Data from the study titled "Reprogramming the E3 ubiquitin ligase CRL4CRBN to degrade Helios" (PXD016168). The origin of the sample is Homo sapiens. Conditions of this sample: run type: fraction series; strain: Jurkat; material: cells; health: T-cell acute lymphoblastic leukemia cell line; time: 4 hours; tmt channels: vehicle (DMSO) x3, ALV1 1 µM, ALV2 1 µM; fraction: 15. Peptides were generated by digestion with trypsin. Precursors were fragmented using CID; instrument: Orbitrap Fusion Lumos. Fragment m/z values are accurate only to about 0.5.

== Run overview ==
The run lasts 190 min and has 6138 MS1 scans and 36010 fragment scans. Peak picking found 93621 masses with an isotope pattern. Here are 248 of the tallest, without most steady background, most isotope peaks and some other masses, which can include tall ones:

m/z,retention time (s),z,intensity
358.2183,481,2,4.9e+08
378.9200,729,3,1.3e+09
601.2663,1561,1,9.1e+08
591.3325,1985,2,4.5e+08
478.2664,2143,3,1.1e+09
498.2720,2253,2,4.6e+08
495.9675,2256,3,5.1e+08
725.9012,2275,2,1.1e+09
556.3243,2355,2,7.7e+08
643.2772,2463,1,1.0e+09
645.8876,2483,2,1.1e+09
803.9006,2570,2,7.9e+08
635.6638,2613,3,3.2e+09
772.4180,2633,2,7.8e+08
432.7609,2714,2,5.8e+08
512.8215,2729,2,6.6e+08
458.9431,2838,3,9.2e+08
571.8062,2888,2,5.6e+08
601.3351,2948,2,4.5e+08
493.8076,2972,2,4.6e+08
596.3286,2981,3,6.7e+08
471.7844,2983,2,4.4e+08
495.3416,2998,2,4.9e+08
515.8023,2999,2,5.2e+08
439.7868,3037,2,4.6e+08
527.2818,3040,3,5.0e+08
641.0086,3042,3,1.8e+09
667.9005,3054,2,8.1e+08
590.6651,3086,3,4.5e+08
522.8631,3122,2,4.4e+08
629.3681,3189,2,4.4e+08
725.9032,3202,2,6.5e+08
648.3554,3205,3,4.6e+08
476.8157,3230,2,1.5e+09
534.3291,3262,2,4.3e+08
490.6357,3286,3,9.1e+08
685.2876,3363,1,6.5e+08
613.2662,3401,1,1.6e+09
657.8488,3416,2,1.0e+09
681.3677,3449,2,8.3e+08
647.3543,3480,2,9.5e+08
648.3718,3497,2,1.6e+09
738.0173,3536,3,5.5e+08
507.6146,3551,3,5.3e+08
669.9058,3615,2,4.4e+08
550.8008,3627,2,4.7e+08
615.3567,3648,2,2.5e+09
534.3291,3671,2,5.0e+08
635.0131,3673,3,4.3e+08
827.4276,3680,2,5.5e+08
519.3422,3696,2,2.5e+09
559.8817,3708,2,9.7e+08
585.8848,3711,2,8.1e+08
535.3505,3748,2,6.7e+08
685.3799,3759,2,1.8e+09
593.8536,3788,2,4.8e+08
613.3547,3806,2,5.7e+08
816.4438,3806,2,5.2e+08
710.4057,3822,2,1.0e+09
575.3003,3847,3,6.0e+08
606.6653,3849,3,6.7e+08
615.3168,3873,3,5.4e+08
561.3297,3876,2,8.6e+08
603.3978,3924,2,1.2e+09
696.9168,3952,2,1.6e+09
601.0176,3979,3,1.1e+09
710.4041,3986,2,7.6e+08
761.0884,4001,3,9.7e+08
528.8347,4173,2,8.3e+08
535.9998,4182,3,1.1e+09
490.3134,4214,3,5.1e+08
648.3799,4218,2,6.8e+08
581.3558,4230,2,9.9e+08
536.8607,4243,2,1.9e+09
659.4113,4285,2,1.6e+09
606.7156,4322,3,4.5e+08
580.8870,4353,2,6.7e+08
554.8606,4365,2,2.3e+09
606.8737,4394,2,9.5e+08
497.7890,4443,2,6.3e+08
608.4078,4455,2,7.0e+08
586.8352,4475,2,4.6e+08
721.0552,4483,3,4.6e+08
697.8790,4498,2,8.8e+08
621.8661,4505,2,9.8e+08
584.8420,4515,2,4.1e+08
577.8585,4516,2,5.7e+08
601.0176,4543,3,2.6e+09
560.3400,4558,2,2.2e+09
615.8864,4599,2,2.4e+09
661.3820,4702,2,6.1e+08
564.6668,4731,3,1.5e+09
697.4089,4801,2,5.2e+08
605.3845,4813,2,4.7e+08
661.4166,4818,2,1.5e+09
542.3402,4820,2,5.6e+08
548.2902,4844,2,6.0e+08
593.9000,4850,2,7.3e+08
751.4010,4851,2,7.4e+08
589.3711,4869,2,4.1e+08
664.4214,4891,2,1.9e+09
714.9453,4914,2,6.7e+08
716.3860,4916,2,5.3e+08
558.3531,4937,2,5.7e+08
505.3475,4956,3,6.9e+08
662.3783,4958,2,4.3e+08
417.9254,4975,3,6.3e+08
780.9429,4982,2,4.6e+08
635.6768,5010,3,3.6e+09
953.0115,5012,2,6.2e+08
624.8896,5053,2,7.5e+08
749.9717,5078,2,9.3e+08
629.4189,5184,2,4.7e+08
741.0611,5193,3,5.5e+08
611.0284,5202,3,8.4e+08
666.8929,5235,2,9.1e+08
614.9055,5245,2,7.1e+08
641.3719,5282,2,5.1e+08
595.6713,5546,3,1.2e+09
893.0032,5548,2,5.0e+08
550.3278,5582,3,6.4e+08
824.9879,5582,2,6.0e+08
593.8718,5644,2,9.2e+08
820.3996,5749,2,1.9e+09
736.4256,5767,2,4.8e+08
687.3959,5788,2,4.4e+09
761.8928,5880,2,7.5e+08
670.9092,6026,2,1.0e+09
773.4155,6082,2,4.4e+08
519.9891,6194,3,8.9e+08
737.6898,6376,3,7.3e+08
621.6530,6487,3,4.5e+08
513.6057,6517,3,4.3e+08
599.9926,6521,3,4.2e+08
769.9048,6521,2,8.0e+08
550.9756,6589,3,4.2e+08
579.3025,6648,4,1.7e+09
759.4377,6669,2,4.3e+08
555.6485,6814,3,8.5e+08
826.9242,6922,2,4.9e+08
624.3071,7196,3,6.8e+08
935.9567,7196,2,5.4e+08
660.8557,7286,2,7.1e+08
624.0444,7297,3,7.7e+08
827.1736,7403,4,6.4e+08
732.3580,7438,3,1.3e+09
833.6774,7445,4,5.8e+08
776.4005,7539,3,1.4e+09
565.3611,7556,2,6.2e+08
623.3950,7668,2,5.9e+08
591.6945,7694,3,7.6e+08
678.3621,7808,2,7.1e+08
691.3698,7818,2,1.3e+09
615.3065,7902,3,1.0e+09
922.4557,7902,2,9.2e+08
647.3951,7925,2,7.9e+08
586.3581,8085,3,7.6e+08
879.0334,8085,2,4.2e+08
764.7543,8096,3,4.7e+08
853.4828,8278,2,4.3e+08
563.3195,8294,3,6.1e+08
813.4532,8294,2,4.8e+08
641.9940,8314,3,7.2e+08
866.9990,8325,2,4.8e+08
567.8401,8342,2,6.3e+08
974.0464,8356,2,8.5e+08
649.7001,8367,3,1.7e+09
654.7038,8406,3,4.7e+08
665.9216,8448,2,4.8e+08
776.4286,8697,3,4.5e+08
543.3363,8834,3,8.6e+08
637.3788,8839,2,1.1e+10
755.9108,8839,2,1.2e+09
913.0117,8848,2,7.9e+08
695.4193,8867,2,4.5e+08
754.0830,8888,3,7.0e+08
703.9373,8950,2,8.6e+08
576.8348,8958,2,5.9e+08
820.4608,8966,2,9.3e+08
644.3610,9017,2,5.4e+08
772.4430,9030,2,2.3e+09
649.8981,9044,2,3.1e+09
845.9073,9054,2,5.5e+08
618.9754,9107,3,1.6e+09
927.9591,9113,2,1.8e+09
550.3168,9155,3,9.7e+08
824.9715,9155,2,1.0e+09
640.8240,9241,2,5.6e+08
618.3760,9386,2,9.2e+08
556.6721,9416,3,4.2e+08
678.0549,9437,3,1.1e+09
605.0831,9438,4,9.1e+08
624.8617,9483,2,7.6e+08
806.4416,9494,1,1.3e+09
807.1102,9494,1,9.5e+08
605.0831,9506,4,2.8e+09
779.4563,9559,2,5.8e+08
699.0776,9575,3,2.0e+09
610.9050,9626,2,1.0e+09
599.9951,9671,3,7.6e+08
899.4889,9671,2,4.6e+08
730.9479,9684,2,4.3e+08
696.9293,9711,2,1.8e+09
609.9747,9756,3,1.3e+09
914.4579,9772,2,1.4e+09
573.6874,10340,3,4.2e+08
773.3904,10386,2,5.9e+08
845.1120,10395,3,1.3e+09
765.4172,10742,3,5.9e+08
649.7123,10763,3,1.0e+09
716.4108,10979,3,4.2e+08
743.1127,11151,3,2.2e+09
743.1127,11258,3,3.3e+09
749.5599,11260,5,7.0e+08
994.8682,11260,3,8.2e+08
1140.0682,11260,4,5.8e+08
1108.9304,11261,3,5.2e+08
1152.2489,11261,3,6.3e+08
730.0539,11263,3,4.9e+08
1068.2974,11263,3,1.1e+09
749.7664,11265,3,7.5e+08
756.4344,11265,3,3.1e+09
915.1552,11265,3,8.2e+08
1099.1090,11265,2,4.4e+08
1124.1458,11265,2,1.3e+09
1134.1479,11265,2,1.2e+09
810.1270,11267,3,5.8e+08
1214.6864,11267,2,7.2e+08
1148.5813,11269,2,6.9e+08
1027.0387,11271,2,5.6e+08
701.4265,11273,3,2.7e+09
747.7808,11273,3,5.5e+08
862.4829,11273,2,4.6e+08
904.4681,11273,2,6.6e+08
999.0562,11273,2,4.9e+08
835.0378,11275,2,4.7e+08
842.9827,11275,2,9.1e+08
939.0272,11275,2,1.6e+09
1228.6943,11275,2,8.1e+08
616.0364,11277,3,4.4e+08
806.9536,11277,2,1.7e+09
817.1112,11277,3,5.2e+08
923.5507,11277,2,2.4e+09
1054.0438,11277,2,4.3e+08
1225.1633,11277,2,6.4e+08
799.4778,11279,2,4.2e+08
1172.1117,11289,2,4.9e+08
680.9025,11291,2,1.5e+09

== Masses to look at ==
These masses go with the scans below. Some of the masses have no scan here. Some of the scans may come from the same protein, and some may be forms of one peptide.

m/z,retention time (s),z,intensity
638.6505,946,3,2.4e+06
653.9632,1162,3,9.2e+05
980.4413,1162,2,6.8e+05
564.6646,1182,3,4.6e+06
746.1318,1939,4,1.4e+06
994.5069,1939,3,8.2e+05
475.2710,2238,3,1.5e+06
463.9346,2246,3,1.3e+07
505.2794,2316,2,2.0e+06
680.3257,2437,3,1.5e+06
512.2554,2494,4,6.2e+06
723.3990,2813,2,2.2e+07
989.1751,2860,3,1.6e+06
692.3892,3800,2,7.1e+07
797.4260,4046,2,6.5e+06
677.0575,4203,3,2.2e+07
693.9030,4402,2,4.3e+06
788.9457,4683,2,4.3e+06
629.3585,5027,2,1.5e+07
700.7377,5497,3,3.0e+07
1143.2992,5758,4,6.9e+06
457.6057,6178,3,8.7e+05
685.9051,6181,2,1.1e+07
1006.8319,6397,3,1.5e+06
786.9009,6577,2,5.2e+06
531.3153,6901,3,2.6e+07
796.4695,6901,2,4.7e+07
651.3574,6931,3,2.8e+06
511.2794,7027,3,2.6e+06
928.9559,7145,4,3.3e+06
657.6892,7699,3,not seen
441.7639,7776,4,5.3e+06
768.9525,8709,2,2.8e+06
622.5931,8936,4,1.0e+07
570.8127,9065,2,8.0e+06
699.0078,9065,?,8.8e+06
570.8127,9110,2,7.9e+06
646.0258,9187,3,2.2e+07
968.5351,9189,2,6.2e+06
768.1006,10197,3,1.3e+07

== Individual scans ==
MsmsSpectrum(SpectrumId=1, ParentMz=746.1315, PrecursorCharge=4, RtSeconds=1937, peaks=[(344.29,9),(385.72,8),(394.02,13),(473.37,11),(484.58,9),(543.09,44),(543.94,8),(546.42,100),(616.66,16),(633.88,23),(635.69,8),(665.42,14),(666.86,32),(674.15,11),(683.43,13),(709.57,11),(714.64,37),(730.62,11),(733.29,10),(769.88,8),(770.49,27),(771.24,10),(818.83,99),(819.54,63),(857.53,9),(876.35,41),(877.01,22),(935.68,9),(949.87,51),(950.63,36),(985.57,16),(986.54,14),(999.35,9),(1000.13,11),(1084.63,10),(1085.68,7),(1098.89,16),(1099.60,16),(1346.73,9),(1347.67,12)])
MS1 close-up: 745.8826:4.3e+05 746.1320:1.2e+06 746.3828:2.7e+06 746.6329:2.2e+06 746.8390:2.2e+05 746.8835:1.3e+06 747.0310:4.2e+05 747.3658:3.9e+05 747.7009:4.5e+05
Identified fragments: 473.37: y2 | 394.02: y5^2 | 635.69: y9^2 | 769.88: y12^2 | 818.83: y13^2 | 546.42: y13^3 | 876.35: y14^2 | 949.87: y15^2 | 999.35: y16^2 | 344.29: b1 | 683.43: b4 | 770.49: b5 | 385.72: b5^2 | 857.53: b6 | 985.57: b7 | 1084.63: b8 | 543.09: b8^2 | 1346.73: b10 | 674.15: b10^2 | 1098.89: b18^2 | 665.42: b4-H2O | 1085.68: b8+i
First choice: [TMT6plex]-NPNQSSQVM[Oxidation]DPPTARPTEPESPK[TMT6plex] (prob. 0.99)
Source protein: TNFAIP3-interacting protein 1 (TNIP1, Q15025)

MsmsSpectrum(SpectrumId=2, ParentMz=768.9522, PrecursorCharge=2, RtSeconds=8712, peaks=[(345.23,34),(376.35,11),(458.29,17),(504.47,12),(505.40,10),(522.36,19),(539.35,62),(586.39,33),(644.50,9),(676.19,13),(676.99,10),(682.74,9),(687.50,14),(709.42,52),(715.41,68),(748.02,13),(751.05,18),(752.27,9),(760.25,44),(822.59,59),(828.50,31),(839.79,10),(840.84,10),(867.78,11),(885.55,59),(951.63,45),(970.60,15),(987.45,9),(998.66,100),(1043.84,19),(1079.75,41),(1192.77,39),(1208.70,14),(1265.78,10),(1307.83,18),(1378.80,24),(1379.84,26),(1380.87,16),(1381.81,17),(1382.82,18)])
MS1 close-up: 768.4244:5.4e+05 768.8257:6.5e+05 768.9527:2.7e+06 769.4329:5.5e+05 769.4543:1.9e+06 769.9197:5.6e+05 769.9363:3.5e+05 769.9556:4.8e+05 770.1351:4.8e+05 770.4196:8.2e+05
Identified fragments: 539.35: y5 | 709.42: y7 | 822.59: y8 | 951.63: y9 | 1079.75: y10 | 1192.77: y11 | 345.23: b1 | 458.29: b2 | 586.39: b3 | 715.41: b4 | 828.50: b5 | 885.55: b6 | 998.66: b7 | 1208.70: b9 | 1265.78: b10 | 522.36: y5-NH3 | 687.50: a4 | 970.60: a7 | 760.25: prec-H2O^2
First choice: [TMT6plex]-DLQEIGIPLGPR (prob. 0.99)
Source protein: Triacylglycerol hydrolase DDHD2 (DDHD2, O94830)

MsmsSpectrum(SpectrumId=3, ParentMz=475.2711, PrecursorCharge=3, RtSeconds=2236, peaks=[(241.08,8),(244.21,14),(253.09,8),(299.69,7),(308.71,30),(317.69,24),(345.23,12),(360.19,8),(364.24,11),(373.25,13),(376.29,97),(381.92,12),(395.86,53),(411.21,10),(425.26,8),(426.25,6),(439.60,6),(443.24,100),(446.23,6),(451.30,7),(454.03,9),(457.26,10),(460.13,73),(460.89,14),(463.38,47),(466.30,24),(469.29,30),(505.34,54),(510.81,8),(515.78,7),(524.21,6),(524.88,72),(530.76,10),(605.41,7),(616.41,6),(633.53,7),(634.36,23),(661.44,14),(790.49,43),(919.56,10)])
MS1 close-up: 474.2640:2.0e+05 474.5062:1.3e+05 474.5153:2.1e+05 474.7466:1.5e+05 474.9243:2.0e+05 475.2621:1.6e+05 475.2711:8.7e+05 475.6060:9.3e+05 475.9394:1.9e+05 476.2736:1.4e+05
Identified fragments: 376.29: y1 | 661.44: y3 | 790.49: y4 | 395.86: y4^2 | 524.21: y6^2 | 634.36: b3 | 317.69: b3^2 | 616.41: b3-H2O | 373.25: b4-H2O^2 | 253.09: y2^2 or b2^2 | 460.13: y5^2 or b5^2 | 505.34: y2 or b2 | 919.56: y5 or b5 | 469.29: prec-H2O^3
First choice: [TMT6plex]-FQEERQ[Deamidated]K[TMT6plex] (prob. 0.80) / [TMT6plex]-FQEER[Deamidated]QK[TMT6plex] (prob. 0.20)
Source protein: Nuclear mitotic apparatus protein 1 (NUMA1, Q14980)

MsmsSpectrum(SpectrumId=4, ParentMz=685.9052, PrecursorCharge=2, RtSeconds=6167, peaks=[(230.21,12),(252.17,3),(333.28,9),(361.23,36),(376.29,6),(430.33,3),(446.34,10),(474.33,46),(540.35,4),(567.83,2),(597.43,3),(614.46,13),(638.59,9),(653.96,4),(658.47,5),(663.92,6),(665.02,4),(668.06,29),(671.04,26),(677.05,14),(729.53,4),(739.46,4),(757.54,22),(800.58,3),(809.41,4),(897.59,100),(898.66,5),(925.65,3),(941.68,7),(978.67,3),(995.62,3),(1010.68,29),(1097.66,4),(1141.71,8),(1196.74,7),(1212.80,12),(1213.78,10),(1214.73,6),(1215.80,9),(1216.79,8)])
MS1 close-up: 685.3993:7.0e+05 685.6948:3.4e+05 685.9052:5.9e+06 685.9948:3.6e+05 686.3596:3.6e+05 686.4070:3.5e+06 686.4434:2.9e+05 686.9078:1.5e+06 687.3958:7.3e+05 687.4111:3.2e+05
Identified fragments: 614.46: y6 | 800.58: y8 | 897.59: y9 | 1010.68: y10 | 361.23: b1 | 474.33: b2 | 658.47: b4 | 757.54: b5 | 925.65: b7 | 1097.66: b9 | 1196.74: b10 | 597.43: y6-NH3 | 739.46: b5-H2O | 333.28: a1 | 729.53: a5 | 446.34: y4 or a2 | 677.05: prec-H2O^2 | 898.66: y9+i
First choice: [TMT6plex]-MLPSVPATAVR (prob. 0.99)
Source protein: Zinc finger MYM-type protein 4 (ZMYM4, Q5VZL5)

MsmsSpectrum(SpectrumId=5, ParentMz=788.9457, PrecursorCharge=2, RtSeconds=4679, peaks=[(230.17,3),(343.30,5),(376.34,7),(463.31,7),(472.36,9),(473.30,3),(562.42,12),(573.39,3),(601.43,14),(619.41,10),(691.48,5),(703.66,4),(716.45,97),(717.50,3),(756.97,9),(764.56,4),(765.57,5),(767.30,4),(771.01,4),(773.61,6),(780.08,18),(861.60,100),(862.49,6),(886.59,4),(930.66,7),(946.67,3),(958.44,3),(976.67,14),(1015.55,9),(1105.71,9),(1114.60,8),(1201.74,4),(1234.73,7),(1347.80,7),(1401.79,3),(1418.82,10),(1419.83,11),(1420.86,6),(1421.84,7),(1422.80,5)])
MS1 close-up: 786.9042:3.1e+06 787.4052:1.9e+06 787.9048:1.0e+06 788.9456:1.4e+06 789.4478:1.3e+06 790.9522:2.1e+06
Identified fragments: 376.34: y1 | 463.31: y2 | 562.42: y3 | 691.48: y4 | 861.60: y6 | 976.67: y7 | 1105.71: y8 | 1234.73: y9 | 343.30: b1 | 472.36: b2 | 601.43: b3 | 716.45: b4 | 773.61: b5 | 886.59: b6 | 1015.55: b7 | 1114.60: b8 | 1201.74: b9 | 573.39: a3 | 780.08: prec-H2O^2 | 473.30: b2+i | 717.50: b4+i | 862.49: y6+i
First choice: [TMT6plex]-LEEN[Deamidated]GIEVSK[TMT6plex] (prob. 0.99)
Source protein: Protein FAM118A (FAM118A, Q9NWS6)

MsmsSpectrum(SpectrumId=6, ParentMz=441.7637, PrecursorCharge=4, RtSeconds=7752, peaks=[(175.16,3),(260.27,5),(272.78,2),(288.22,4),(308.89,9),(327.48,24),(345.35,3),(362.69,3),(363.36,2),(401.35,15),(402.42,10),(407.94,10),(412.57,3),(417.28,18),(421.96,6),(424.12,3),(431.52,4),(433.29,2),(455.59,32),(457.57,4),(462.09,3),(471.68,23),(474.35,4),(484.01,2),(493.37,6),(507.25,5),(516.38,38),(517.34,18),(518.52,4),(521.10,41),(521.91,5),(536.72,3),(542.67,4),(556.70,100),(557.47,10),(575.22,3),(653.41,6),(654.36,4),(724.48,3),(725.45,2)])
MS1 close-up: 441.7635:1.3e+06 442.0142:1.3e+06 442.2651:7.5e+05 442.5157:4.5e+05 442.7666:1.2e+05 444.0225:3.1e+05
Identified fragments: 175.16: y1 | 288.22: y2 | 401.35: y3 | 516.38: y4 | 653.41: y5 | 327.48: y5^2 | 724.48: y6 | 362.69: y6^2 | 345.35: b1 | 308.89: b3^2 | 471.68: b6^2 | 521.10: b7^2 | 556.70: b8^2 | 417.28: b9^3 | 455.59: b10^3 | 517.34: y4+i
First choice: [TMT6plex]-DRDLLVVAHDLIR (prob. 0.99)
Source protein: Protein FAM118A (FAM118A, Q9NWS6)

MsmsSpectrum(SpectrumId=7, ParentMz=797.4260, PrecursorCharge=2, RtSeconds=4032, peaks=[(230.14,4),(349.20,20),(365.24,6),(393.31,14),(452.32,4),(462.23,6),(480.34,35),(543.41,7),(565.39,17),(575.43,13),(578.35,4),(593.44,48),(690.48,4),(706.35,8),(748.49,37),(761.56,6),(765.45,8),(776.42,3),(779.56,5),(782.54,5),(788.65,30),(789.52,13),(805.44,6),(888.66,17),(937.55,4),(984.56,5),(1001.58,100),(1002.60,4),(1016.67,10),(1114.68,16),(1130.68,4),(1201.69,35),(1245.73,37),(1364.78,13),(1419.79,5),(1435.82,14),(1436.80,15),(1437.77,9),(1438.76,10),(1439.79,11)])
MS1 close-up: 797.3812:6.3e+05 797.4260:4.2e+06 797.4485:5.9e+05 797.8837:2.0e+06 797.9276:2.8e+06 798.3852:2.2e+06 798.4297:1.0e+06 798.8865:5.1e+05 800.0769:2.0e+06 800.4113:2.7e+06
Identified fragments: 349.20: y3 | 578.35: y5 | 706.35: y6 | 805.44: y7 | 1001.58: y9 | 1114.68: y10 | 1201.69: y11 | 393.31: b1 | 480.34: b2 | 593.44: b3 | 690.48: b4 | 789.52: b5 | 888.66: b6 | 1016.67: b7 | 1130.68: b8 | 1245.73: b9 | 1419.79: b11 | 984.56: y9-NH3 | 462.23: b2-H2O | 575.43: b3-H2O | 365.24: a1 | 452.32: a2 | 565.39: a3 | 761.56: a5 | 788.65: prec-H2O^2 | 1002.60: y9+i
First choice: [TMT6plex]-YSLPVVQNDSSR (prob. 0.99)
Source protein: Centrosomal protein POC5 (POC5, Q8NA72)

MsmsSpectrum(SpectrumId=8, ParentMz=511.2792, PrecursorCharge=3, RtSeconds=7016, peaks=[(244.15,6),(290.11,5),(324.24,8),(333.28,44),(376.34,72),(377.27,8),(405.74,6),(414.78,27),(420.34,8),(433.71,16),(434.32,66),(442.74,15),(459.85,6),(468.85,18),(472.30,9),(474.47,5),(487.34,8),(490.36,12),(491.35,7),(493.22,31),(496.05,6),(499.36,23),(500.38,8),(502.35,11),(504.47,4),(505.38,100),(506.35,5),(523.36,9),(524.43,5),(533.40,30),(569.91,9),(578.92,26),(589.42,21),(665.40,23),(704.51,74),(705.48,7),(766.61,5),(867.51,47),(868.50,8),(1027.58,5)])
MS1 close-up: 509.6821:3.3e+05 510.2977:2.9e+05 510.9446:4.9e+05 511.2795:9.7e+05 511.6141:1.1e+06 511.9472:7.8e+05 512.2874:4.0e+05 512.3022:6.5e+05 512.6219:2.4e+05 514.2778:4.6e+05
Identified fragments: 376.34: y1 | 505.38: y2 | 665.40: y3 | 333.28: y3^2 | 414.78: y4^2 | 490.36: b2 | 589.42: b3 | 704.51: b4 | 867.51: b5 | 434.32: b5^2 | 1027.58: b6 | 487.34: y2-H2O | 405.74: y4-H2O^2 | 472.30: y5^2 or b2-H2O | 506.35: y2+i | 705.48: b4+i | 868.50: b5+i
First choice: [TMT6plex]-FIVDYC[Carbamidomethyl]EK[TMT6plex] (prob. 0.99)
Source protein: KIF-binding protein (KIFBP, Q96EK5)

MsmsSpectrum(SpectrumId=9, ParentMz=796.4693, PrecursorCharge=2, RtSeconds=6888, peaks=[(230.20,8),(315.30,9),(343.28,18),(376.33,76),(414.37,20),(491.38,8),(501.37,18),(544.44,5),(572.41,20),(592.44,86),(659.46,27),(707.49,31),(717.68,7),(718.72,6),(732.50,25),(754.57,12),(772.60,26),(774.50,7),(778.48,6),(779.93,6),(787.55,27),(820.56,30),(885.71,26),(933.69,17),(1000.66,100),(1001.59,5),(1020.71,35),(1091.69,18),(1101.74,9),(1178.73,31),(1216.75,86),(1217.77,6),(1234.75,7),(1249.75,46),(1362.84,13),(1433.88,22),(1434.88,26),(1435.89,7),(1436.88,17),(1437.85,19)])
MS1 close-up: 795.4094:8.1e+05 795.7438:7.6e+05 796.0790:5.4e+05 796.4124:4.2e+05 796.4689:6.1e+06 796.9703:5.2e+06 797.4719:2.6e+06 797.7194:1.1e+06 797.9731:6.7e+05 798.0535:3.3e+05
Identified fragments: 376.33: y1 | 491.38: y2 | 592.44: y3 | 707.49: y4 | 820.56: y5 | 933.69: y6 | 1020.71: y7 | 1091.69: y8 | 1178.73: y9 | 1249.75: y10 | 343.28: b1 | 414.37: b2 | 501.37: b3 | 572.41: b4 | 659.46: b5 | 772.60: b6 | 885.71: b7 | 1000.66: b8 | 1101.74: b9 | 1216.75: b10 | 754.57: b6-H2O | 315.30: a1 | 544.44: a4 | 787.55: prec-H2O^2 | 1001.59: b8+i | 1217.77: b10+i
First choice: [TMT6plex]-LASASLLDTDK[TMT6plex] (prob. 0.99)
Source protein: Protein AATF (AATF, Q9NY61)

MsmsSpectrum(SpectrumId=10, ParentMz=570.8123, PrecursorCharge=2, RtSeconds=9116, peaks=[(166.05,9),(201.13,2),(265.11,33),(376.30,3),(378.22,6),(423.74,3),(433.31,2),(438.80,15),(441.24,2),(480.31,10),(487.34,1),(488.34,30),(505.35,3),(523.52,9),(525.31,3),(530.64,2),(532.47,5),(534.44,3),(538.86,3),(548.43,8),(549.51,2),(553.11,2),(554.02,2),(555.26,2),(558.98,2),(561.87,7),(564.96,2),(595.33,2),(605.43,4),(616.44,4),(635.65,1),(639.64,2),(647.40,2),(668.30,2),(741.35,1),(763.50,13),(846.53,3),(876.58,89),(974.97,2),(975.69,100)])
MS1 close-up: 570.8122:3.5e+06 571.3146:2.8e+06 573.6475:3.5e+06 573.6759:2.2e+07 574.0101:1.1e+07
Identified fragments: 166.05: y1 | 265.11: y2 | 378.22: y3 | 525.31: y4 | 487.34: b3 | 616.44: b4 | 763.50: b5 | 876.58: b6 | 975.69: b7 | 561.87: prec-H2O^2
First choice: [TMT6plex]-GISEFIVM[Oxidation] (prob. 0.99)
Source protein: NHP2-like protein 1 (SNU13, P55769)

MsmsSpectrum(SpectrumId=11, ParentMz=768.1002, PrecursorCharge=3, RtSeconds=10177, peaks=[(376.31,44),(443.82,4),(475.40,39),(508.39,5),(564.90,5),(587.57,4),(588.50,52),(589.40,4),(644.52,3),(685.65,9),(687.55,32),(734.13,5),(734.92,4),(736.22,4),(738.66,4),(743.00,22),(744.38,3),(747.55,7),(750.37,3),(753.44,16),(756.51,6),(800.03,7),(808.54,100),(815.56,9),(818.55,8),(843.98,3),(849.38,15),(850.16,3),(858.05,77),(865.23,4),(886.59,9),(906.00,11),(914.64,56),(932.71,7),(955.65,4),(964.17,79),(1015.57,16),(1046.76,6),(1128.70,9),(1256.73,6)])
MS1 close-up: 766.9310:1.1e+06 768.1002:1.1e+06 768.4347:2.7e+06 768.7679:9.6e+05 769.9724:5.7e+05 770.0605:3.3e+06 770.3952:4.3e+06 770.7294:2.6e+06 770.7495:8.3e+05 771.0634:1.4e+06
Identified fragments: 376.31: y1 | 475.40: y2 | 588.50: y3 | 687.55: y4 | 818.55: y5 | 932.71: y6 | 1046.76: y7 | 644.52: y9^2 | 744.38: y11^2 | 815.56: b5 | 886.59: b6 | 443.82: b6^2 | 1015.57: b7 | 1128.70: b8 | 564.90: b8^2 | 1256.73: b9 | 685.65: b10^2 | 743.00: b11^2 | 808.54: b12^2 | 858.05: b13^2 | 964.17: b15^2 | 734.13: b11-H2O^2 | 849.38: b13-H2O^2 or b13-NH3^2 | 914.64: b14^2 or y6-H2O | 589.40: y3+i
First choice: [TMT6plex]-QDQTLAELQNNMVLVK[TMT6plex] (prob. 0.99)
Source protein: Kinesin-like protein KIF20A (KIF20A, O95235)

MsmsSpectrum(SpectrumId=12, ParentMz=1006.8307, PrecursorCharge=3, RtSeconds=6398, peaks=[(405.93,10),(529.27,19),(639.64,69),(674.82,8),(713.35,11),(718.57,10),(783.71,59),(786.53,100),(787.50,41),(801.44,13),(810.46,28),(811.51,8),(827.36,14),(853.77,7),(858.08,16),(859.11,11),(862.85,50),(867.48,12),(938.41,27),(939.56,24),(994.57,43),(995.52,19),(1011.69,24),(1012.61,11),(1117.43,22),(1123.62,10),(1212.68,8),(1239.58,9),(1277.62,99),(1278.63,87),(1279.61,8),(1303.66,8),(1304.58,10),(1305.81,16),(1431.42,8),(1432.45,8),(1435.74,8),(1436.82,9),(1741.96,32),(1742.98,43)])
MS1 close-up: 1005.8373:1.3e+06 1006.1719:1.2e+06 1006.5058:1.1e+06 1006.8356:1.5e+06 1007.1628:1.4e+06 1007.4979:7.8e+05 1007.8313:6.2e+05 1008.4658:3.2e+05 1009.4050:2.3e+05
Identified fragments: 529.27: y4 | 713.35: y6 | 810.46: y7 | 405.93: y7^2 | 994.57: y9 | 1123.62: y10 | 1277.62: y12 | 639.64: y12^2 | 674.82: y13^2 | 1435.74: y14 | 718.57: y14^2 | 1117.43: y23^2 | 786.53: b6 | 1011.69: b9 | 1741.96: b17 | 783.71: b15-H2O^2 | 862.85: b17-H2O^2 | 787.50: b6+i | 811.51: y7+i | 995.52: y9+i | 1012.61: b9+i | 1278.63: y12+i | 1436.82: y14+i
First choice: [TMT6plex]-SGELGLPGAPESSTASAPGEPSPPSPPC[Carbamidomethyl]R (prob. 0.90)
Source protein: DDB1- and CUL4-associated factor 10 (DCAF10, Q5QP82)

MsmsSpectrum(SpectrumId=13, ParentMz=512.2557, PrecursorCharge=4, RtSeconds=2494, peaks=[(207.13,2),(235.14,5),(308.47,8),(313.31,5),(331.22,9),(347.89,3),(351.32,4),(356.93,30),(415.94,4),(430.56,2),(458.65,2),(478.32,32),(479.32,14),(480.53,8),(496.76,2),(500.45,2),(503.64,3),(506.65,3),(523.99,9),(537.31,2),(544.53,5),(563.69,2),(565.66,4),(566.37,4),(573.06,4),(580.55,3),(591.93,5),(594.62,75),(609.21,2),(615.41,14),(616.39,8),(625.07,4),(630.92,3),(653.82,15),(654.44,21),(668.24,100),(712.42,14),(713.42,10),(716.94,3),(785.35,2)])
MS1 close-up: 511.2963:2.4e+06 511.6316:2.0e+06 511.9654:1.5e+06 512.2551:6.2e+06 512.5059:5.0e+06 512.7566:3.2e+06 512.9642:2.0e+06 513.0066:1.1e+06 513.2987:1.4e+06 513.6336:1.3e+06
Identified fragments: 331.22: y3 | 478.32: y4 | 615.41: y5 | 308.47: y5^2 | 712.42: y6 | 356.93: y6^2 | 351.32: b4^2 | 415.94: b5^2 | 537.31: b8^2 | 594.62: b10^2 | 668.24: b11^2 | 523.99: b13^3 | 313.31: y3-H2O | 479.32: y4+i
First choice: [TMT6plex]-RGEEEEGGGGFPHFGVR (prob. 0.99)
Source protein: Elongin BC and Polycomb repressive complex 2-associated protein (EPOP, A6NHQ4)

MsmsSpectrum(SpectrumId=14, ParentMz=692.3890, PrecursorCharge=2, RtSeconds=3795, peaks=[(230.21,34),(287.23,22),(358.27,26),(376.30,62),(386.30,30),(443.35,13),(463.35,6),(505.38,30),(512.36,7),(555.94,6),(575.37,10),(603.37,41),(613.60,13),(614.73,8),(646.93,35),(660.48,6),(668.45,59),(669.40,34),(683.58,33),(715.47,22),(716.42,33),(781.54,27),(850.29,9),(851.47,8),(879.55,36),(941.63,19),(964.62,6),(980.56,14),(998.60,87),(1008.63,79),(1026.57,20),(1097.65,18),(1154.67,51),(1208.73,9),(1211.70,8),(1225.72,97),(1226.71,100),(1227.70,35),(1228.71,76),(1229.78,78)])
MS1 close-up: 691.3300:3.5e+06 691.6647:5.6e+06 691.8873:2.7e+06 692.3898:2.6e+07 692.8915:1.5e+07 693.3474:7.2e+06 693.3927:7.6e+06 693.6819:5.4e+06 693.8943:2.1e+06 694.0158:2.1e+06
Identified fragments: 376.30: y1 | 505.38: y2 | 668.45: y3 | 781.54: y4 | 941.63: y5 | 998.60: y6 | 1097.65: y7 | 287.23: b1 | 386.30: b2 | 443.35: b3 | 603.37: b4 | 716.42: b5 | 879.55: b6 | 1008.63: b7 | 575.37: a4 | 358.27: a2 or y1-H2O | 980.56: y6-H2O or a7 | 683.58: prec-H2O^2
First choice: [TMT6plex]-GVGC[Carbamidomethyl]LYEK[TMT6plex] (prob. 0.99)
Source protein: Nucleolar protein 8 (NOL8, Q76FK4)

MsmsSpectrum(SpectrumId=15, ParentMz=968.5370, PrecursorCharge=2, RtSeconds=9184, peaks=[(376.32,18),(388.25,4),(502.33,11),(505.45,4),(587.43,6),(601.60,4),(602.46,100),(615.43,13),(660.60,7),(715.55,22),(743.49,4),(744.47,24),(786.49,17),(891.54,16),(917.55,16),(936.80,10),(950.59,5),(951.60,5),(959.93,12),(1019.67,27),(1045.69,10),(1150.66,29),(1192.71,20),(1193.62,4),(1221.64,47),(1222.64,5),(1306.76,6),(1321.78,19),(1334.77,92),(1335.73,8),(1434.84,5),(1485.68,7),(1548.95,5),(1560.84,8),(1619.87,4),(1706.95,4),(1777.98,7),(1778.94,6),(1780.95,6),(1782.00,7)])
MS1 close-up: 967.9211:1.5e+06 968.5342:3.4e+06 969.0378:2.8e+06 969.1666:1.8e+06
Identified fragments: 376.32: y1 | 505.45: y2 | 602.46: y3 | 715.55: y4 | 786.49: y5 | 917.55: y6 | 1045.69: y7 | 1192.71: y8 | 1321.78: y9 | 1434.84: y10 | 1548.95: y11 | 1619.87: y12 | 388.25: b2 | 502.33: b3 | 615.43: b4 | 744.47: b5 | 891.54: b6 | 1019.67: b7 | 1150.66: b8 | 1221.64: b9 | 1334.77: b10 | 1560.84: b12 | 587.43: a4 | 1306.76: a10 | 959.93: prec-H2O^2 | 1193.62: y8+i | 1222.64: b9+i | 1335.73: b10+i
First choice: [TMT6plex]-SANIEFQMALPEK[TMT6plex] (prob. 0.99)
Source protein: AT-rich interactive domain-containing protein 4B (ARID4B, Q4LE39)

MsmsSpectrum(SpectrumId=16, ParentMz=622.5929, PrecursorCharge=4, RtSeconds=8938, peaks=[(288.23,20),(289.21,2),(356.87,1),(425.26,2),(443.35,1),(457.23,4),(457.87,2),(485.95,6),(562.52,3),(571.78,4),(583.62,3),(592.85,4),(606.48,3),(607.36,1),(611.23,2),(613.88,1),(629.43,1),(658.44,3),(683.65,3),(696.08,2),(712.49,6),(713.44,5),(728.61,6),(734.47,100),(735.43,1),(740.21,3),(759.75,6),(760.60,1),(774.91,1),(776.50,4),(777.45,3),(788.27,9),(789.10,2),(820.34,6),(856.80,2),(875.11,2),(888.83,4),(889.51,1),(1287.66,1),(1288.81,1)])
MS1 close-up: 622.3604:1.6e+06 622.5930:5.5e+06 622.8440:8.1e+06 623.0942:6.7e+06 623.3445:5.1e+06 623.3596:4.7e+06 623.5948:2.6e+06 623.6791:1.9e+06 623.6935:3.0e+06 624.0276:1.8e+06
Identified fragments: 288.23: y2 | 712.49: y6 | 425.26: y7^2 | 759.75: y13^2 | 788.27: y14^2 | 457.23: b3 | 629.43: b5 | 776.50: b6 | 485.95: b8^2 | 683.65: b12^2 | 740.21: b13^2 | 820.34: b14^2 | 888.83: b15^2 | 592.85: b15^3 | 734.47: b19^3 or y20^3 | 777.45: b6+i
First choice: [TMT6plex]-GGLATFHGPGQLLC[Carbamidomethyl]HPVLDLR (prob. 0.99)
Source protein: Octanoyl-[acyl-carrier-protein]:protein N-octanoyltransferase LIPT2, mitochondrial (LIPT2, A6NK58)

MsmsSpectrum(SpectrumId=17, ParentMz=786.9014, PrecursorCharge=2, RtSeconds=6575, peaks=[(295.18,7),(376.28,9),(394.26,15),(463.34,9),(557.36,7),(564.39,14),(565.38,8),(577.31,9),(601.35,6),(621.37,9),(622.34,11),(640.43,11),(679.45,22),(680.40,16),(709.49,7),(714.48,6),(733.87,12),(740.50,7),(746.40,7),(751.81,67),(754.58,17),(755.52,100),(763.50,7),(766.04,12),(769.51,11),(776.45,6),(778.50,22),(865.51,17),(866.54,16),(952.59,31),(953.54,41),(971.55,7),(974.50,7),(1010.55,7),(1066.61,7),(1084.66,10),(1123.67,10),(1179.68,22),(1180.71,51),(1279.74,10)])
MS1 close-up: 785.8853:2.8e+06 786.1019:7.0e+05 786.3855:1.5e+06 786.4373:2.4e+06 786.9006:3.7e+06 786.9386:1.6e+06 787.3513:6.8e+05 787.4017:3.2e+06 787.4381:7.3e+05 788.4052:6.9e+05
Identified fragments: 376.28: y1 | 463.34: y2 | 564.39: y3 | 679.45: y4 | 865.51: y5 | 952.59: y6 | 1179.68: y9 | 295.18: b2 | 394.26: b3 | 621.37: b6
First choice: M[Oxidation]FVGGLSWDTSK[TMT6plex] (prob. 0.99)
Source protein: Isoform 3 of Heterogeneous nuclear ribonucleoprotein A/B (HNRNPAB, Q99729-3) (or a close relative)

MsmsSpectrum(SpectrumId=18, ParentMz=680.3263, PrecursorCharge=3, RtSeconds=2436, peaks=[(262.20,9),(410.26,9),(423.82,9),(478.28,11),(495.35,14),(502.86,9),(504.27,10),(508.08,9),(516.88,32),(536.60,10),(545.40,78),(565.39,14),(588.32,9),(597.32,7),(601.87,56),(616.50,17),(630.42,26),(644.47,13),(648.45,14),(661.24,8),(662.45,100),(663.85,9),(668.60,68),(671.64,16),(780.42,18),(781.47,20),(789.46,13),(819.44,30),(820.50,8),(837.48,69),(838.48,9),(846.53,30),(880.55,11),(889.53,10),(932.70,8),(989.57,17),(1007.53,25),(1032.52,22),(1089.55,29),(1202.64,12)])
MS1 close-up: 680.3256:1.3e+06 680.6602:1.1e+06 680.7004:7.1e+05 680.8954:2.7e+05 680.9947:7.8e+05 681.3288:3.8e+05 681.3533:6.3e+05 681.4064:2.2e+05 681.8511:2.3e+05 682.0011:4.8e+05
Identified fragments: 262.20: y2 | 478.28: y4 | 565.39: y5 | 780.42: y7 | 837.48: y8 | 1007.53: y10 | 504.27: y10^2 | 597.32: y11^2 | 789.46: b5 | 846.53: b6 | 423.82: b6^2 | 1032.52: b7 | 516.88: b7^2 | 1089.55: b8 | 545.40: b8^2 | 1202.64: b9 | 601.87: b9^2 | 630.42: b10^2 | 781.47: b13^2 | 889.53: b15^2 | 410.26: y8-H2O^2 | 989.57: y10-H2O | 495.35: y10-H2O^2 | 588.32: y11-H2O^2 | 536.60: b8-H2O^2 | 880.55: b15-H2O^2 | 838.48: y8+i
First choice: [TMT6plex]-TSENQGWGLGTNSSESR (prob. 0.99)
Source protein: Ataxin-7-like protein 3 (ATXN7L3, Q14CW9)

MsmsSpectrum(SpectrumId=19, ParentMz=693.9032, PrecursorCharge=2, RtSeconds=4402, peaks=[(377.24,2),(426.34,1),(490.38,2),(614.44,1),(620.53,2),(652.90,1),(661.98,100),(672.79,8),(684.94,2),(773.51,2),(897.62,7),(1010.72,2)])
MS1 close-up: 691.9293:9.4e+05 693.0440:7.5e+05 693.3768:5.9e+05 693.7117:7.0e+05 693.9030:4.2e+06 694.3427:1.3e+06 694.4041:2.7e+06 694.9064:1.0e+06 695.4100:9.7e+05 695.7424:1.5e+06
Compared with scan 4, this peptide measures about 16.00 Da heavier. Shared peaks include scan 4's y6, y9 and y10. Moved by the same mass: scan 4's b1 to 377.24, b2 to 490.38, b5 to 773.51.
Identified fragments: 614.44: y6 | 897.62: y9 | 1010.72: y10 | 377.24: b1 | 490.38: b2 | 773.51: b5 | 684.94: prec-H2O^2
First choice: [TMT6plex]-M[Oxidation]LPSVPATAVR (prob. 0.90)
Source protein: Zinc finger MYM-type protein 4 (ZMYM4, Q5VZL5)

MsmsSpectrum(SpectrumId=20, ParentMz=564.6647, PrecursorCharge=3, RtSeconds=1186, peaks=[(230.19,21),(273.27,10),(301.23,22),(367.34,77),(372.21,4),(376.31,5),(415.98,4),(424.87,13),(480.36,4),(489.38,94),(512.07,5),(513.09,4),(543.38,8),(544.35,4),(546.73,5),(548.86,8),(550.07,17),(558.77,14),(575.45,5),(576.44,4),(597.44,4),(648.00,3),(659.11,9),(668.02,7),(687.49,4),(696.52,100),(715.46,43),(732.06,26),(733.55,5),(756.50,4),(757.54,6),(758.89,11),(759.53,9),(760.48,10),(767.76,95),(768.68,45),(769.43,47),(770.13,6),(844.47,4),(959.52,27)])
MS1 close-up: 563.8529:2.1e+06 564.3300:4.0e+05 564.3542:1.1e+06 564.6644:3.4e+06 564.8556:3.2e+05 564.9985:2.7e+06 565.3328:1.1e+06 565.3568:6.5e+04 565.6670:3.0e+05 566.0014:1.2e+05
Identified fragments: 376.31: y1 | 733.55: y2 | 367.34: y2^2 | 424.87: y3^2 | 489.38: y4^2 | 546.73: y5^2 | 597.44: y6^2 | 648.00: y7^2 | 696.52: y8^2 | 301.23: b1 | 715.46: b5 | 844.47: b6 | 959.52: b7 | 659.11: b8^2 | 273.27: a1 | 558.77: prec-H2O^3
First choice: [TMT6plex]-APTTDEDK[TMT6plex]K[TMT6plex] (prob. 0.99)
Source protein: Eukaryotic translation initiation factor 3 subunit C (EIF3C, Q99613) (or a close relative)

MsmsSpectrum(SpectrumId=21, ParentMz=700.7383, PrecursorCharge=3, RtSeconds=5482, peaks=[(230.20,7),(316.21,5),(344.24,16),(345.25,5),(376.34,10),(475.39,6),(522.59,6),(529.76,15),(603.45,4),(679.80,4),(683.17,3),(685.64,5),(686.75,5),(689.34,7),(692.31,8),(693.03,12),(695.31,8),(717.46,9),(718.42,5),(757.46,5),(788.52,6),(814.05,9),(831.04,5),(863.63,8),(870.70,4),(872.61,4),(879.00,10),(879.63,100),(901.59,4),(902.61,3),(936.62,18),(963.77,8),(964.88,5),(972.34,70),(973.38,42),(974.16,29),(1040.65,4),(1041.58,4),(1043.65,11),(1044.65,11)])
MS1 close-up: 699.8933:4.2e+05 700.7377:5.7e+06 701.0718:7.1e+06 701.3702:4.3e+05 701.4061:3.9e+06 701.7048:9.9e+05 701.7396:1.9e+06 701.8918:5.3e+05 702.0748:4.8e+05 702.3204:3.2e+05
Identified fragments: 376.34: y1 | 475.39: y2 | 603.45: y3 | 1043.65: y8 | 522.59: y8^2 | 692.31: y11^2 | 879.00: y14^2 | 344.24: b1 | 717.46: b4 | 788.52: b5 | 901.59: b6 | 529.76: b7^2 | 685.64: b11^2 | 872.61: y6-NH3 | 1040.65: b7-NH3 | 316.21: a1 | 718.42: b4+i
First choice: [TMT6plex]-NPFEAIRPGSAQQVK[TMT6plex] (prob. 0.99)
Source protein: Claspin (CLSPN, Q9HAW4)

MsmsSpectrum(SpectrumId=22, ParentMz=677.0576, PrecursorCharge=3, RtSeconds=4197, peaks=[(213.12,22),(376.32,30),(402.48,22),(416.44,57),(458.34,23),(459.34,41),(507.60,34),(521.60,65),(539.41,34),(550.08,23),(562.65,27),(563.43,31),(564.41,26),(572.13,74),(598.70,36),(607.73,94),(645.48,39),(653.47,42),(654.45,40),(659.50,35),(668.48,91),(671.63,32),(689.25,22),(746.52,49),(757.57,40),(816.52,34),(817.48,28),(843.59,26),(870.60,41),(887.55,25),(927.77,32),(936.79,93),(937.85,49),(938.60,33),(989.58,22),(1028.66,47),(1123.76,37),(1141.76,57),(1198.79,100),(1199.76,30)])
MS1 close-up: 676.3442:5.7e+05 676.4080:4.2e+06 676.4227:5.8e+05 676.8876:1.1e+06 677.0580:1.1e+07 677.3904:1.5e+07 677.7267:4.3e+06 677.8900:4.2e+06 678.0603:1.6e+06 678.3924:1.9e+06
Identified fragments: 376.32: y1 | 539.41: y2 | 653.47: y3 | 816.52: y4 | 887.55: y5 | 1198.79: y8 | 562.65: y10^3 | 416.44: b3^2 | 521.60: b5^2 | 572.13: b6^2 | 607.73: b7^2 | 689.25: b8^2 | 1199.76: y8+i
First choice: [TMT6plex]-DK[TMT6plex]EPLTAYNYK[TMT6plex] (prob. 0.99)
Source protein: Multiple inositol polyphosphate phosphatase 1 (MINPP1, Q9UNW1)

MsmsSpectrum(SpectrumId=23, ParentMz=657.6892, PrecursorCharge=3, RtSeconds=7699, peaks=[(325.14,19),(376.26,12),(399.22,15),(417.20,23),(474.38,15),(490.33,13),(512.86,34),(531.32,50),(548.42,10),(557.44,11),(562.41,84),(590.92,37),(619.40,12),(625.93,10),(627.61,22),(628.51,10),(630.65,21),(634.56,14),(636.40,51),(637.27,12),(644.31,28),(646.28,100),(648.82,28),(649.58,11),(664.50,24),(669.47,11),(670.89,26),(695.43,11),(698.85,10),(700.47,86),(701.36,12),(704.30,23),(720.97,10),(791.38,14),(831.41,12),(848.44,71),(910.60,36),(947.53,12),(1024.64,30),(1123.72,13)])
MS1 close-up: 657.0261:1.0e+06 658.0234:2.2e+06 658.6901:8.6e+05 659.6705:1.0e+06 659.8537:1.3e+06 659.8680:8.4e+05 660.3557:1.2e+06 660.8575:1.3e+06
Identified fragments: 417.20: y4 | 531.32: y5 | 644.31: y6 | 791.38: y7 | 848.44: y8 | 947.53: y9 | 474.38: y9^2 | 636.40: y12^2 | 700.47: b4 | 910.60: b6 | 1024.64: b7 | 512.86: b7^2 | 1123.72: b8 | 562.41: b8^2 | 590.92: b9^2 | 664.50: b10^2 | 720.97: b11^2 | 399.22: y4-H2O | 831.41: y8-NH3 | 701.36: b4+i
First choice: [TMT6plex]-EEVLPINVGM[Oxidation]LNGGQR (prob. 0.99)
Source protein: Triacylglycerol hydrolase DDHD2 (DDHD2, O94830)

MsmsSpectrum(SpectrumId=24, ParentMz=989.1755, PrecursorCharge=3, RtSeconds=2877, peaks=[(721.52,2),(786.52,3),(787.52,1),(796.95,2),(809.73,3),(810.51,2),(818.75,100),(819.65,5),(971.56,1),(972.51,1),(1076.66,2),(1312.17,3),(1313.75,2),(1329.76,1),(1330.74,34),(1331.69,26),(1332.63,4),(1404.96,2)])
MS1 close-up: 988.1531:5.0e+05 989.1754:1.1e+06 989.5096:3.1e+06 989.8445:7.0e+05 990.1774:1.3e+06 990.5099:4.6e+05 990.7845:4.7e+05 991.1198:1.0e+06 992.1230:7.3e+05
Identified fragments: 786.52: y5 | 818.75: y13^2 | 1330.74: b10 | 809.73: y13-H2O^2 | 787.52: y5+i | 1331.69: b10+i
First choice: [TMT6plex]-NPNQSSQVMDPPTARPTEPESPK[TMT6plex] (prob. 0.60) / other (prob. 0.40)
Source protein: TNFAIP3-interacting protein 1 (TNIP1, Q15025), if the peptide is right

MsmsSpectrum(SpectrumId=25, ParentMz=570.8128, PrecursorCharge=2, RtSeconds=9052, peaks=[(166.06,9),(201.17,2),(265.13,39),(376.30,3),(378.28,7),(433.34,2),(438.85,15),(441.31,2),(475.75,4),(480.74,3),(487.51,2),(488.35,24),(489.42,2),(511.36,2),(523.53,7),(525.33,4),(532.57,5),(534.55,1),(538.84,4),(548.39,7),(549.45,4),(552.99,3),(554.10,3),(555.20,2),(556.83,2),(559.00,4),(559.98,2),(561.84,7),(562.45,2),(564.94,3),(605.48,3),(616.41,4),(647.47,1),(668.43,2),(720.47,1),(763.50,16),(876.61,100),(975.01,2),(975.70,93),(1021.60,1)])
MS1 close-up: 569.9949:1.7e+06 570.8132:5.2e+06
Same precursor as scan 10. Recurring here: scan 10's b4, b5, b6, b7, y1, y2, y3 and y4.
Identified fragments: 166.06: y1 | 265.13: y2 | 378.28: y3 | 525.33: y4 | 616.41: b4 | 763.50: b5 | 876.61: b6 | 975.70: b7 | 561.84: prec-H2O^2
First choice: [TMT6plex]-GISEFIVM[Oxidation] (prob. 0.99)
Source protein: NHP2-like protein 1 (SNU13, P55769)

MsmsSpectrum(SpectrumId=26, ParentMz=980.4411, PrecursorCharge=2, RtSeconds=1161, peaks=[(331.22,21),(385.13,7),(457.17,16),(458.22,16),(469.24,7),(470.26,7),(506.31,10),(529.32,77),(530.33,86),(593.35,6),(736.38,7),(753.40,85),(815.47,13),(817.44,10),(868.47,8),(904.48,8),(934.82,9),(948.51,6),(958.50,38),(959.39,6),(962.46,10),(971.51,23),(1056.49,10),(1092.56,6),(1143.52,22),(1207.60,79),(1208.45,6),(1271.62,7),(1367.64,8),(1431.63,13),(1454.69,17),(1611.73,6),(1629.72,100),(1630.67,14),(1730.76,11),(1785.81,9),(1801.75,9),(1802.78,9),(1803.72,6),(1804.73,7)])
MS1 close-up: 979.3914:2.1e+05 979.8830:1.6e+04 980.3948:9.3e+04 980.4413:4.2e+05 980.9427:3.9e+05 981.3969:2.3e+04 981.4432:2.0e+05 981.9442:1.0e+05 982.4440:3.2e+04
Identified fragments: 506.31: y4 | 593.35: y5 | 753.40: y6 | 868.47: y7 | 1056.49: y9 | 1143.52: y10 | 1271.62: y11 | 1431.63: y12 | 1629.72: y14 | 815.47: y14^2 | 331.22: b1 | 529.32: b3 | 817.44: b5 | 904.48: b6 | 1092.56: b8 | 1207.60: b9 | 1367.64: b10 | 1454.69: b11 | 1785.81: b14 | 736.38: y6-NH3 | 1611.73: y14-H2O | 971.51: prec-H2O^2 | 1208.45: b9+i | 1630.67: y14+i
First choice: [TMT6plex]-TPTC[Carbamidomethyl]QSSTDC[Carbamidomethyl]SPYAR (prob. 0.99)
Source protein: Kinesin-like protein KIF20A (KIF20A, O95235)

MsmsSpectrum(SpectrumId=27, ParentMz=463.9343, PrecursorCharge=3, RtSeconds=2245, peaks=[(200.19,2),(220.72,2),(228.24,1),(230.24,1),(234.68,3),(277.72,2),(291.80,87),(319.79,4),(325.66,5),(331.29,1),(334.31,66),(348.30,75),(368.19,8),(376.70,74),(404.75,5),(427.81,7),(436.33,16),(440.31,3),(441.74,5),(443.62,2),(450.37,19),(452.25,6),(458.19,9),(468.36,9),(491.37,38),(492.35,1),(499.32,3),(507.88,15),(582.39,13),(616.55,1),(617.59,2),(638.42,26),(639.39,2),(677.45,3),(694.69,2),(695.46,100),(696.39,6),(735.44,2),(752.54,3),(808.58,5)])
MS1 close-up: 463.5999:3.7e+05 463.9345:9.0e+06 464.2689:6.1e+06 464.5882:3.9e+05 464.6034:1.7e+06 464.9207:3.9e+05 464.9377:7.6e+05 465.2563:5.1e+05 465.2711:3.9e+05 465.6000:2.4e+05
Identified fragments: 491.37: y2 | 638.42: y3 | 319.79: y3^2 | 808.58: y5 | 404.75: y5^2 | 331.29: b1 | 468.36: b2 | 234.68: b2^2 | 582.39: b3 | 291.80: b3^2 | 752.54: b5 | 376.70: b5^2 | 507.88: b7^2 | 440.31: a2 | 348.30: y4^2 or b4^2 | 450.37: b2-H2O or b6^2 | 695.46: y4 or b4 | 458.19: prec-H2O^3 | 492.35: y2+i | 639.39: y3+i
First choice: [TMT6plex]-THNIGFDK[TMT6plex] (prob. 0.99)
Source protein: Nucleolar protein 8 (NOL8, Q76FK4)

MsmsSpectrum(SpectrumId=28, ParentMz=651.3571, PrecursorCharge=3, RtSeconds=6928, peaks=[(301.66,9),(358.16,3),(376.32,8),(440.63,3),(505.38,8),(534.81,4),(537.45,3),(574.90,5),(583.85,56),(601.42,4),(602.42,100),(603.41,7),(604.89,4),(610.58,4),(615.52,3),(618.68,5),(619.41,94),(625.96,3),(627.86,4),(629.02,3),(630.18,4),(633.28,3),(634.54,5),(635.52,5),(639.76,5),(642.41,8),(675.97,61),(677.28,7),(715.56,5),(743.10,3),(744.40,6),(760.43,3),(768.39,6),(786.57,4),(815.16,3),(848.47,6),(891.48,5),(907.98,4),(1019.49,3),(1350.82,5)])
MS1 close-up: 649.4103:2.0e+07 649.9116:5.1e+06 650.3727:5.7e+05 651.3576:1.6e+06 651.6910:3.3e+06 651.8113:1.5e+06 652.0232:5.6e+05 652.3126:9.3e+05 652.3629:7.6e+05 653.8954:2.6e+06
Against scan 15, the neutral mass is about 15.99 Da heavier. The peaks in common include that scan's b4, b5, b6, b7, y1, y2, y3 and y5. Moved by the same mass: that scan's b10 to 1350.82.
Identified fragments: 376.32: y1 | 505.38: y2 | 602.42: y3 | 301.66: y3^2 | 786.57: y5 | 604.89: y8^2 | 615.52: b4 | 744.40: b5 | 891.48: b6 | 1019.49: b7 | 583.85: b8^2 | 619.41: b9^2 | 1350.82: b10 | 675.97: b10^2 | 574.90: b8-H2O^2 | 603.41: y3+i
First choice: [TMT6plex]-SANIEFQM[Oxidation]ALPEK[TMT6plex] (prob. 0.99)
Source protein: AT-rich interactive domain-containing protein 4B (ARID4B, Q4LE39)

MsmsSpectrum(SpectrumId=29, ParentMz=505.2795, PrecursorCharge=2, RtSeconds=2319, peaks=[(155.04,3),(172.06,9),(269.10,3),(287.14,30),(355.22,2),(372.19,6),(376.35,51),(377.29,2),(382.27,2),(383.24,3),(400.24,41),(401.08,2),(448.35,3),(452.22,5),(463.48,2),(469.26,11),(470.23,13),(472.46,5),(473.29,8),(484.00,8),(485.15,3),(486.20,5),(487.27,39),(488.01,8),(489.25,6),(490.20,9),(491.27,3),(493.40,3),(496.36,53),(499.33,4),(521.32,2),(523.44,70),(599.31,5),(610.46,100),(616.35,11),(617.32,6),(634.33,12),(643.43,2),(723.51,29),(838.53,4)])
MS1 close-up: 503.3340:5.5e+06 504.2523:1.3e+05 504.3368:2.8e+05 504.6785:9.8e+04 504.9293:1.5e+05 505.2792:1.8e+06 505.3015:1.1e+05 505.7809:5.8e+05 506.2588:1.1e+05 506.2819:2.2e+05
Identified fragments: 376.35: y1 | 523.44: y2 | 610.46: y3 | 723.51: y4 | 838.53: y5 | 448.35: y6^2 | 172.06: b2 | 287.14: b3 | 400.24: b4 | 487.27: b5 | 634.33: b6 | 155.04: b2-NH3 | 269.10: b3-H2O | 382.27: b4-H2O | 383.24: b4-NH3 | 469.26: b5-H2O | 470.23: b5-NH3 | 616.35: b6-H2O | 372.19: a4 | 496.36: prec-H2O^2 | 377.29: y1+i | 401.08: b4+i
First choice: NGDLSFK[TMT6plex] (prob. 0.99)
Source protein: Nuclear mitotic apparatus protein 1 (NUMA1, Q14980) (or a close relative)

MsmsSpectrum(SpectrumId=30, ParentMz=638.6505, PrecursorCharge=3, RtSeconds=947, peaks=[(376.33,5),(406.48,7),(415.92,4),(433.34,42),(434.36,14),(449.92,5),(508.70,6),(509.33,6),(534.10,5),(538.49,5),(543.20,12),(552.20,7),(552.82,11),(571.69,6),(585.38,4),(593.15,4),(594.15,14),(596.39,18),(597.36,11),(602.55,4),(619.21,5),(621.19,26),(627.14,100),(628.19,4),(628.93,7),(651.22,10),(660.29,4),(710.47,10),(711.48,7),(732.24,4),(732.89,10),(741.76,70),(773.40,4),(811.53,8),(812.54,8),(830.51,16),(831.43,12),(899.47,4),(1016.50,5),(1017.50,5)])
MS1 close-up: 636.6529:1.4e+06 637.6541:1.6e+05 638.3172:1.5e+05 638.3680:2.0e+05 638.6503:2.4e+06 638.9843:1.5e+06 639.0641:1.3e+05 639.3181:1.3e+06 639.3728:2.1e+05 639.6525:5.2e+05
Identified fragments: 376.33: y1 | 433.34: y2 | 596.39: y3 | 710.47: y4 | 811.53: y5 | 449.92: y6^2 | 773.40: b9 | 830.51: b10 | 415.92: b10^2 | 1016.50: b12 | 741.76: b16^2 | 543.20: b13-H2O^2 or y8^2 | 434.36: y2+i
First choice: [TMT6plex]-GSGGGGGGGGQ[Deamidated]GSTNYGK[TMT6plex] (prob. 0.75) / [TMT6plex]-GSGGGGGGGGQGSTN[Deamidated]YGK[TMT6plex] (prob. 0.20)
Source protein: Isoform 3 of Heterogeneous nuclear ribonucleoprotein A/B (HNRNPAB, Q99729-3)

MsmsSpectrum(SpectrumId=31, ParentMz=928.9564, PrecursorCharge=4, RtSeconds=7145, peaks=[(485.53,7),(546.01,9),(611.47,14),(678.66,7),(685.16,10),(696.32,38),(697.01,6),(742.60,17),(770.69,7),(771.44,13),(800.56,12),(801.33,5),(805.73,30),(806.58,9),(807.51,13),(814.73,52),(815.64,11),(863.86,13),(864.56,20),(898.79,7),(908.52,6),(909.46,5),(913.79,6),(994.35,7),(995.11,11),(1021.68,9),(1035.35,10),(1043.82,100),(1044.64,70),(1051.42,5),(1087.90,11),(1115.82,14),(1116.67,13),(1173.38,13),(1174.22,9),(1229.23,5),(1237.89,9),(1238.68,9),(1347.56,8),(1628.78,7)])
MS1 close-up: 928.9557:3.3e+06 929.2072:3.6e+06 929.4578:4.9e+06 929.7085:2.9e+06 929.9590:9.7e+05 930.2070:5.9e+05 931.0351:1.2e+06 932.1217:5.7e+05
Identified fragments: 485.53: y6^2 | 678.66: y10^2 | 863.86: y14^2 | 913.79: y15^2 | 995.11: y16^2 | 1043.82: y17^2 | 696.32: y17^3 | 1115.82: y19^2 | 1173.38: y20^2 | 1237.89: y21^2 | 908.52: b6 | 1021.68: b7 | 685.16: b10^2 | 742.60: b11^2 | 770.69: b12^2 | 814.73: b13^2 | 994.35: b16^2 | 1051.42: b17^2 | 546.01: b8-H2O^2 | 611.47: b3 or b9-H2O^2
First choice: [TMT6plex]-HEDPSIISMEDGSPYVNGSLGEVTPC[Carbamidomethyl]QHAK[TMT6plex] (prob. 0.90)
Source protein: Nucleolar protein 8 (NOL8, Q76FK4)

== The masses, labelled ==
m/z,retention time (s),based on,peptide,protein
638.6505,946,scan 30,[TMT6plex]-GSGGGGGGGGQ[Deamidated]GSTNYGK[TMT6plex] (site uncertain),HNRNPAB
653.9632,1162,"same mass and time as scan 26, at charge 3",[TMT6plex]-TPTC[Carbamidomethyl]QSSTDC[Carbamidomethyl]SPYAR,KIF20A
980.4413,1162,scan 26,[TMT6plex]-TPTC[Carbamidomethyl]QSSTDC[Carbamidomethyl]SPYAR,KIF20A
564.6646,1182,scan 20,[TMT6plex]-APTTDEDK[TMT6plex]K[TMT6plex],EIF3C (or a close relative)
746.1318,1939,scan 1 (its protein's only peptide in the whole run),[TMT6plex]-NPNQSSQVM[Oxidation]DPPTARPTEPESPK[TMT6plex],TNIP1 (rests on one peptide)
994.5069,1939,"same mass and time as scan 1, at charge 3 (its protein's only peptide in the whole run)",[TMT6plex]-NPNQSSQVM[Oxidation]DPPTARPTEPESPK[TMT6plex],TNIP1 (rests on one peptide)
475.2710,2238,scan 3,[TMT6plex]-FQEERQ[Deamidated]K[TMT6plex] (site uncertain),NUMA1
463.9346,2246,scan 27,[TMT6plex]-THNIGFDK[TMT6plex],NOL8
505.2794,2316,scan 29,NGDLSFK[TMT6plex],NUMA1 (or a close relative)
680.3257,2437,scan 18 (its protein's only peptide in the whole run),[TMT6plex]-TSENQGWGLGTNSSESR,ATXN7L3 (rests on one peptide)
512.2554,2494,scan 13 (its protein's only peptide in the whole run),[TMT6plex]-RGEEEEGGGGFPHFGVR,EPOP (rests on one peptide)
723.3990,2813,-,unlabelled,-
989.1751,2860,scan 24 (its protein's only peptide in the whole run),[TMT6plex]-NPNQSSQVMDPPTARPTEPESPK[TMT6plex] (uncertain),"TNIP1, if the peptide is right (rests on one peptide)"
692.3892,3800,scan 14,[TMT6plex]-GVGC[Carbamidomethyl]LYEK[TMT6plex],NOL8
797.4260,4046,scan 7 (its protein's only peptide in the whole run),[TMT6plex]-YSLPVVQNDSSR,POC5 (rests on one peptide)
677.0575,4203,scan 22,[TMT6plex]-DK[TMT6plex]EPLTAYNYK[TMT6plex],MINPP1
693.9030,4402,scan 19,[TMT6plex]-M[Oxidation]LPSVPATAVR,ZMYM4
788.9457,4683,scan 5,[TMT6plex]-LEEN[Deamidated]GIEVSK[TMT6plex],FAM118A
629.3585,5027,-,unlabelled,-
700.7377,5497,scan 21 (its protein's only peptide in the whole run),[TMT6plex]-NPFEAIRPGSAQQVK[TMT6plex],CLSPN (rests on one peptide)
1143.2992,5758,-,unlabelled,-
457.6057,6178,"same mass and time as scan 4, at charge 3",[TMT6plex]-MLPSVPATAVR,ZMYM4
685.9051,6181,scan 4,[TMT6plex]-MLPSVPATAVR,ZMYM4
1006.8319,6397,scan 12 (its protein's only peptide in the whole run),[TMT6plex]-SGELGLPGAPESSTASAPGEPSPPSPPC[Carbamidomethyl]R,DCAF10 (rests on one peptide)
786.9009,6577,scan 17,M[Oxidation]FVGGLSWDTSK[TMT6plex],HNRNPAB (or a close relative)
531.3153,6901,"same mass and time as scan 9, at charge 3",[TMT6plex]-LASASLLDTDK[TMT6plex],AATF
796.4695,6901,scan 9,[TMT6plex]-LASASLLDTDK[TMT6plex],AATF
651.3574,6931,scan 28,[TMT6plex]-SANIEFQM[Oxidation]ALPEK[TMT6plex],ARID4B
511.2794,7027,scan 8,[TMT6plex]-FIVDYC[Carbamidomethyl]EK[TMT6plex],KIFBP
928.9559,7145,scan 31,[TMT6plex]-HEDPSIISMEDGSPYVNGSLGEVTPC[Carbamidomethyl]QHAK[TMT6plex],NOL8
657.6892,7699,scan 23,[TMT6plex]-EEVLPINVGM[Oxidation]LNGGQR,DDHD2
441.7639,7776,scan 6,[TMT6plex]-DRDLLVVAHDLIR,FAM118A
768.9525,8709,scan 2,[TMT6plex]-DLQEIGIPLGPR,DDHD2
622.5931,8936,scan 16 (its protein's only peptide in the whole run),[TMT6plex]-GGLATFHGPGQLLC[Carbamidomethyl]HPVLDLR,LIPT2 (rests on one peptide)
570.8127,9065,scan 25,[TMT6plex]-GISEFIVM[Oxidation],SNU13
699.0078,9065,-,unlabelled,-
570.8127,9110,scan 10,[TMT6plex]-GISEFIVM[Oxidation],SNU13
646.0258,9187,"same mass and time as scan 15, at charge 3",[TMT6plex]-SANIEFQMALPEK[TMT6plex],ARID4B
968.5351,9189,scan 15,[TMT6plex]-SANIEFQMALPEK[TMT6plex],ARID4B
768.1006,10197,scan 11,[TMT6plex]-QDQTLAELQNNMVLVK[TMT6plex],KIF20A

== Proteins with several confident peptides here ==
- Scans 2 and 23: 2 peptides of Triacylglycerol hydrolase DDHD2 (DDHD2, O94830). These scans cover residues 423-434 and 643-658 of its 711 residues.
- Scans 3 and 29: 2 peptides of Nuclear mitotic apparatus protein 1 (NUMA1, Q14980). These scans cover residues 320-326 and 1526-1532 of its 2115 residues. 1 of the peptides could also come from a close relative.
- Scans 5 and 6: 2 peptides of Protein FAM118A (FAM118A, Q9NWS6). These scans cover residues 84-96 and 335-344 of its 357 residues.
- Scans 11 and 26: 2 peptides of Kinesin-like protein KIF20A (KIF20A, O95235). These scans cover residues 785-800 and 857-871 of its 890 residues.
- Scans 14, 27 and 31: 3 peptides of Nucleolar protein 8 (NOL8, Q76FK4). These scans cover residues 575-582, 605-634 and 688-695 of its 1167 residues.
- Scans 17 and 30: 2 peptides of Isoform 3 of Heterogeneous nuclear ribonucleoprotein A/B (HNRNPAB, Q99729-3). These scans cover residues 72-83 and 254-271 of its 285 residues. 1 of the peptides could also come from a close relative.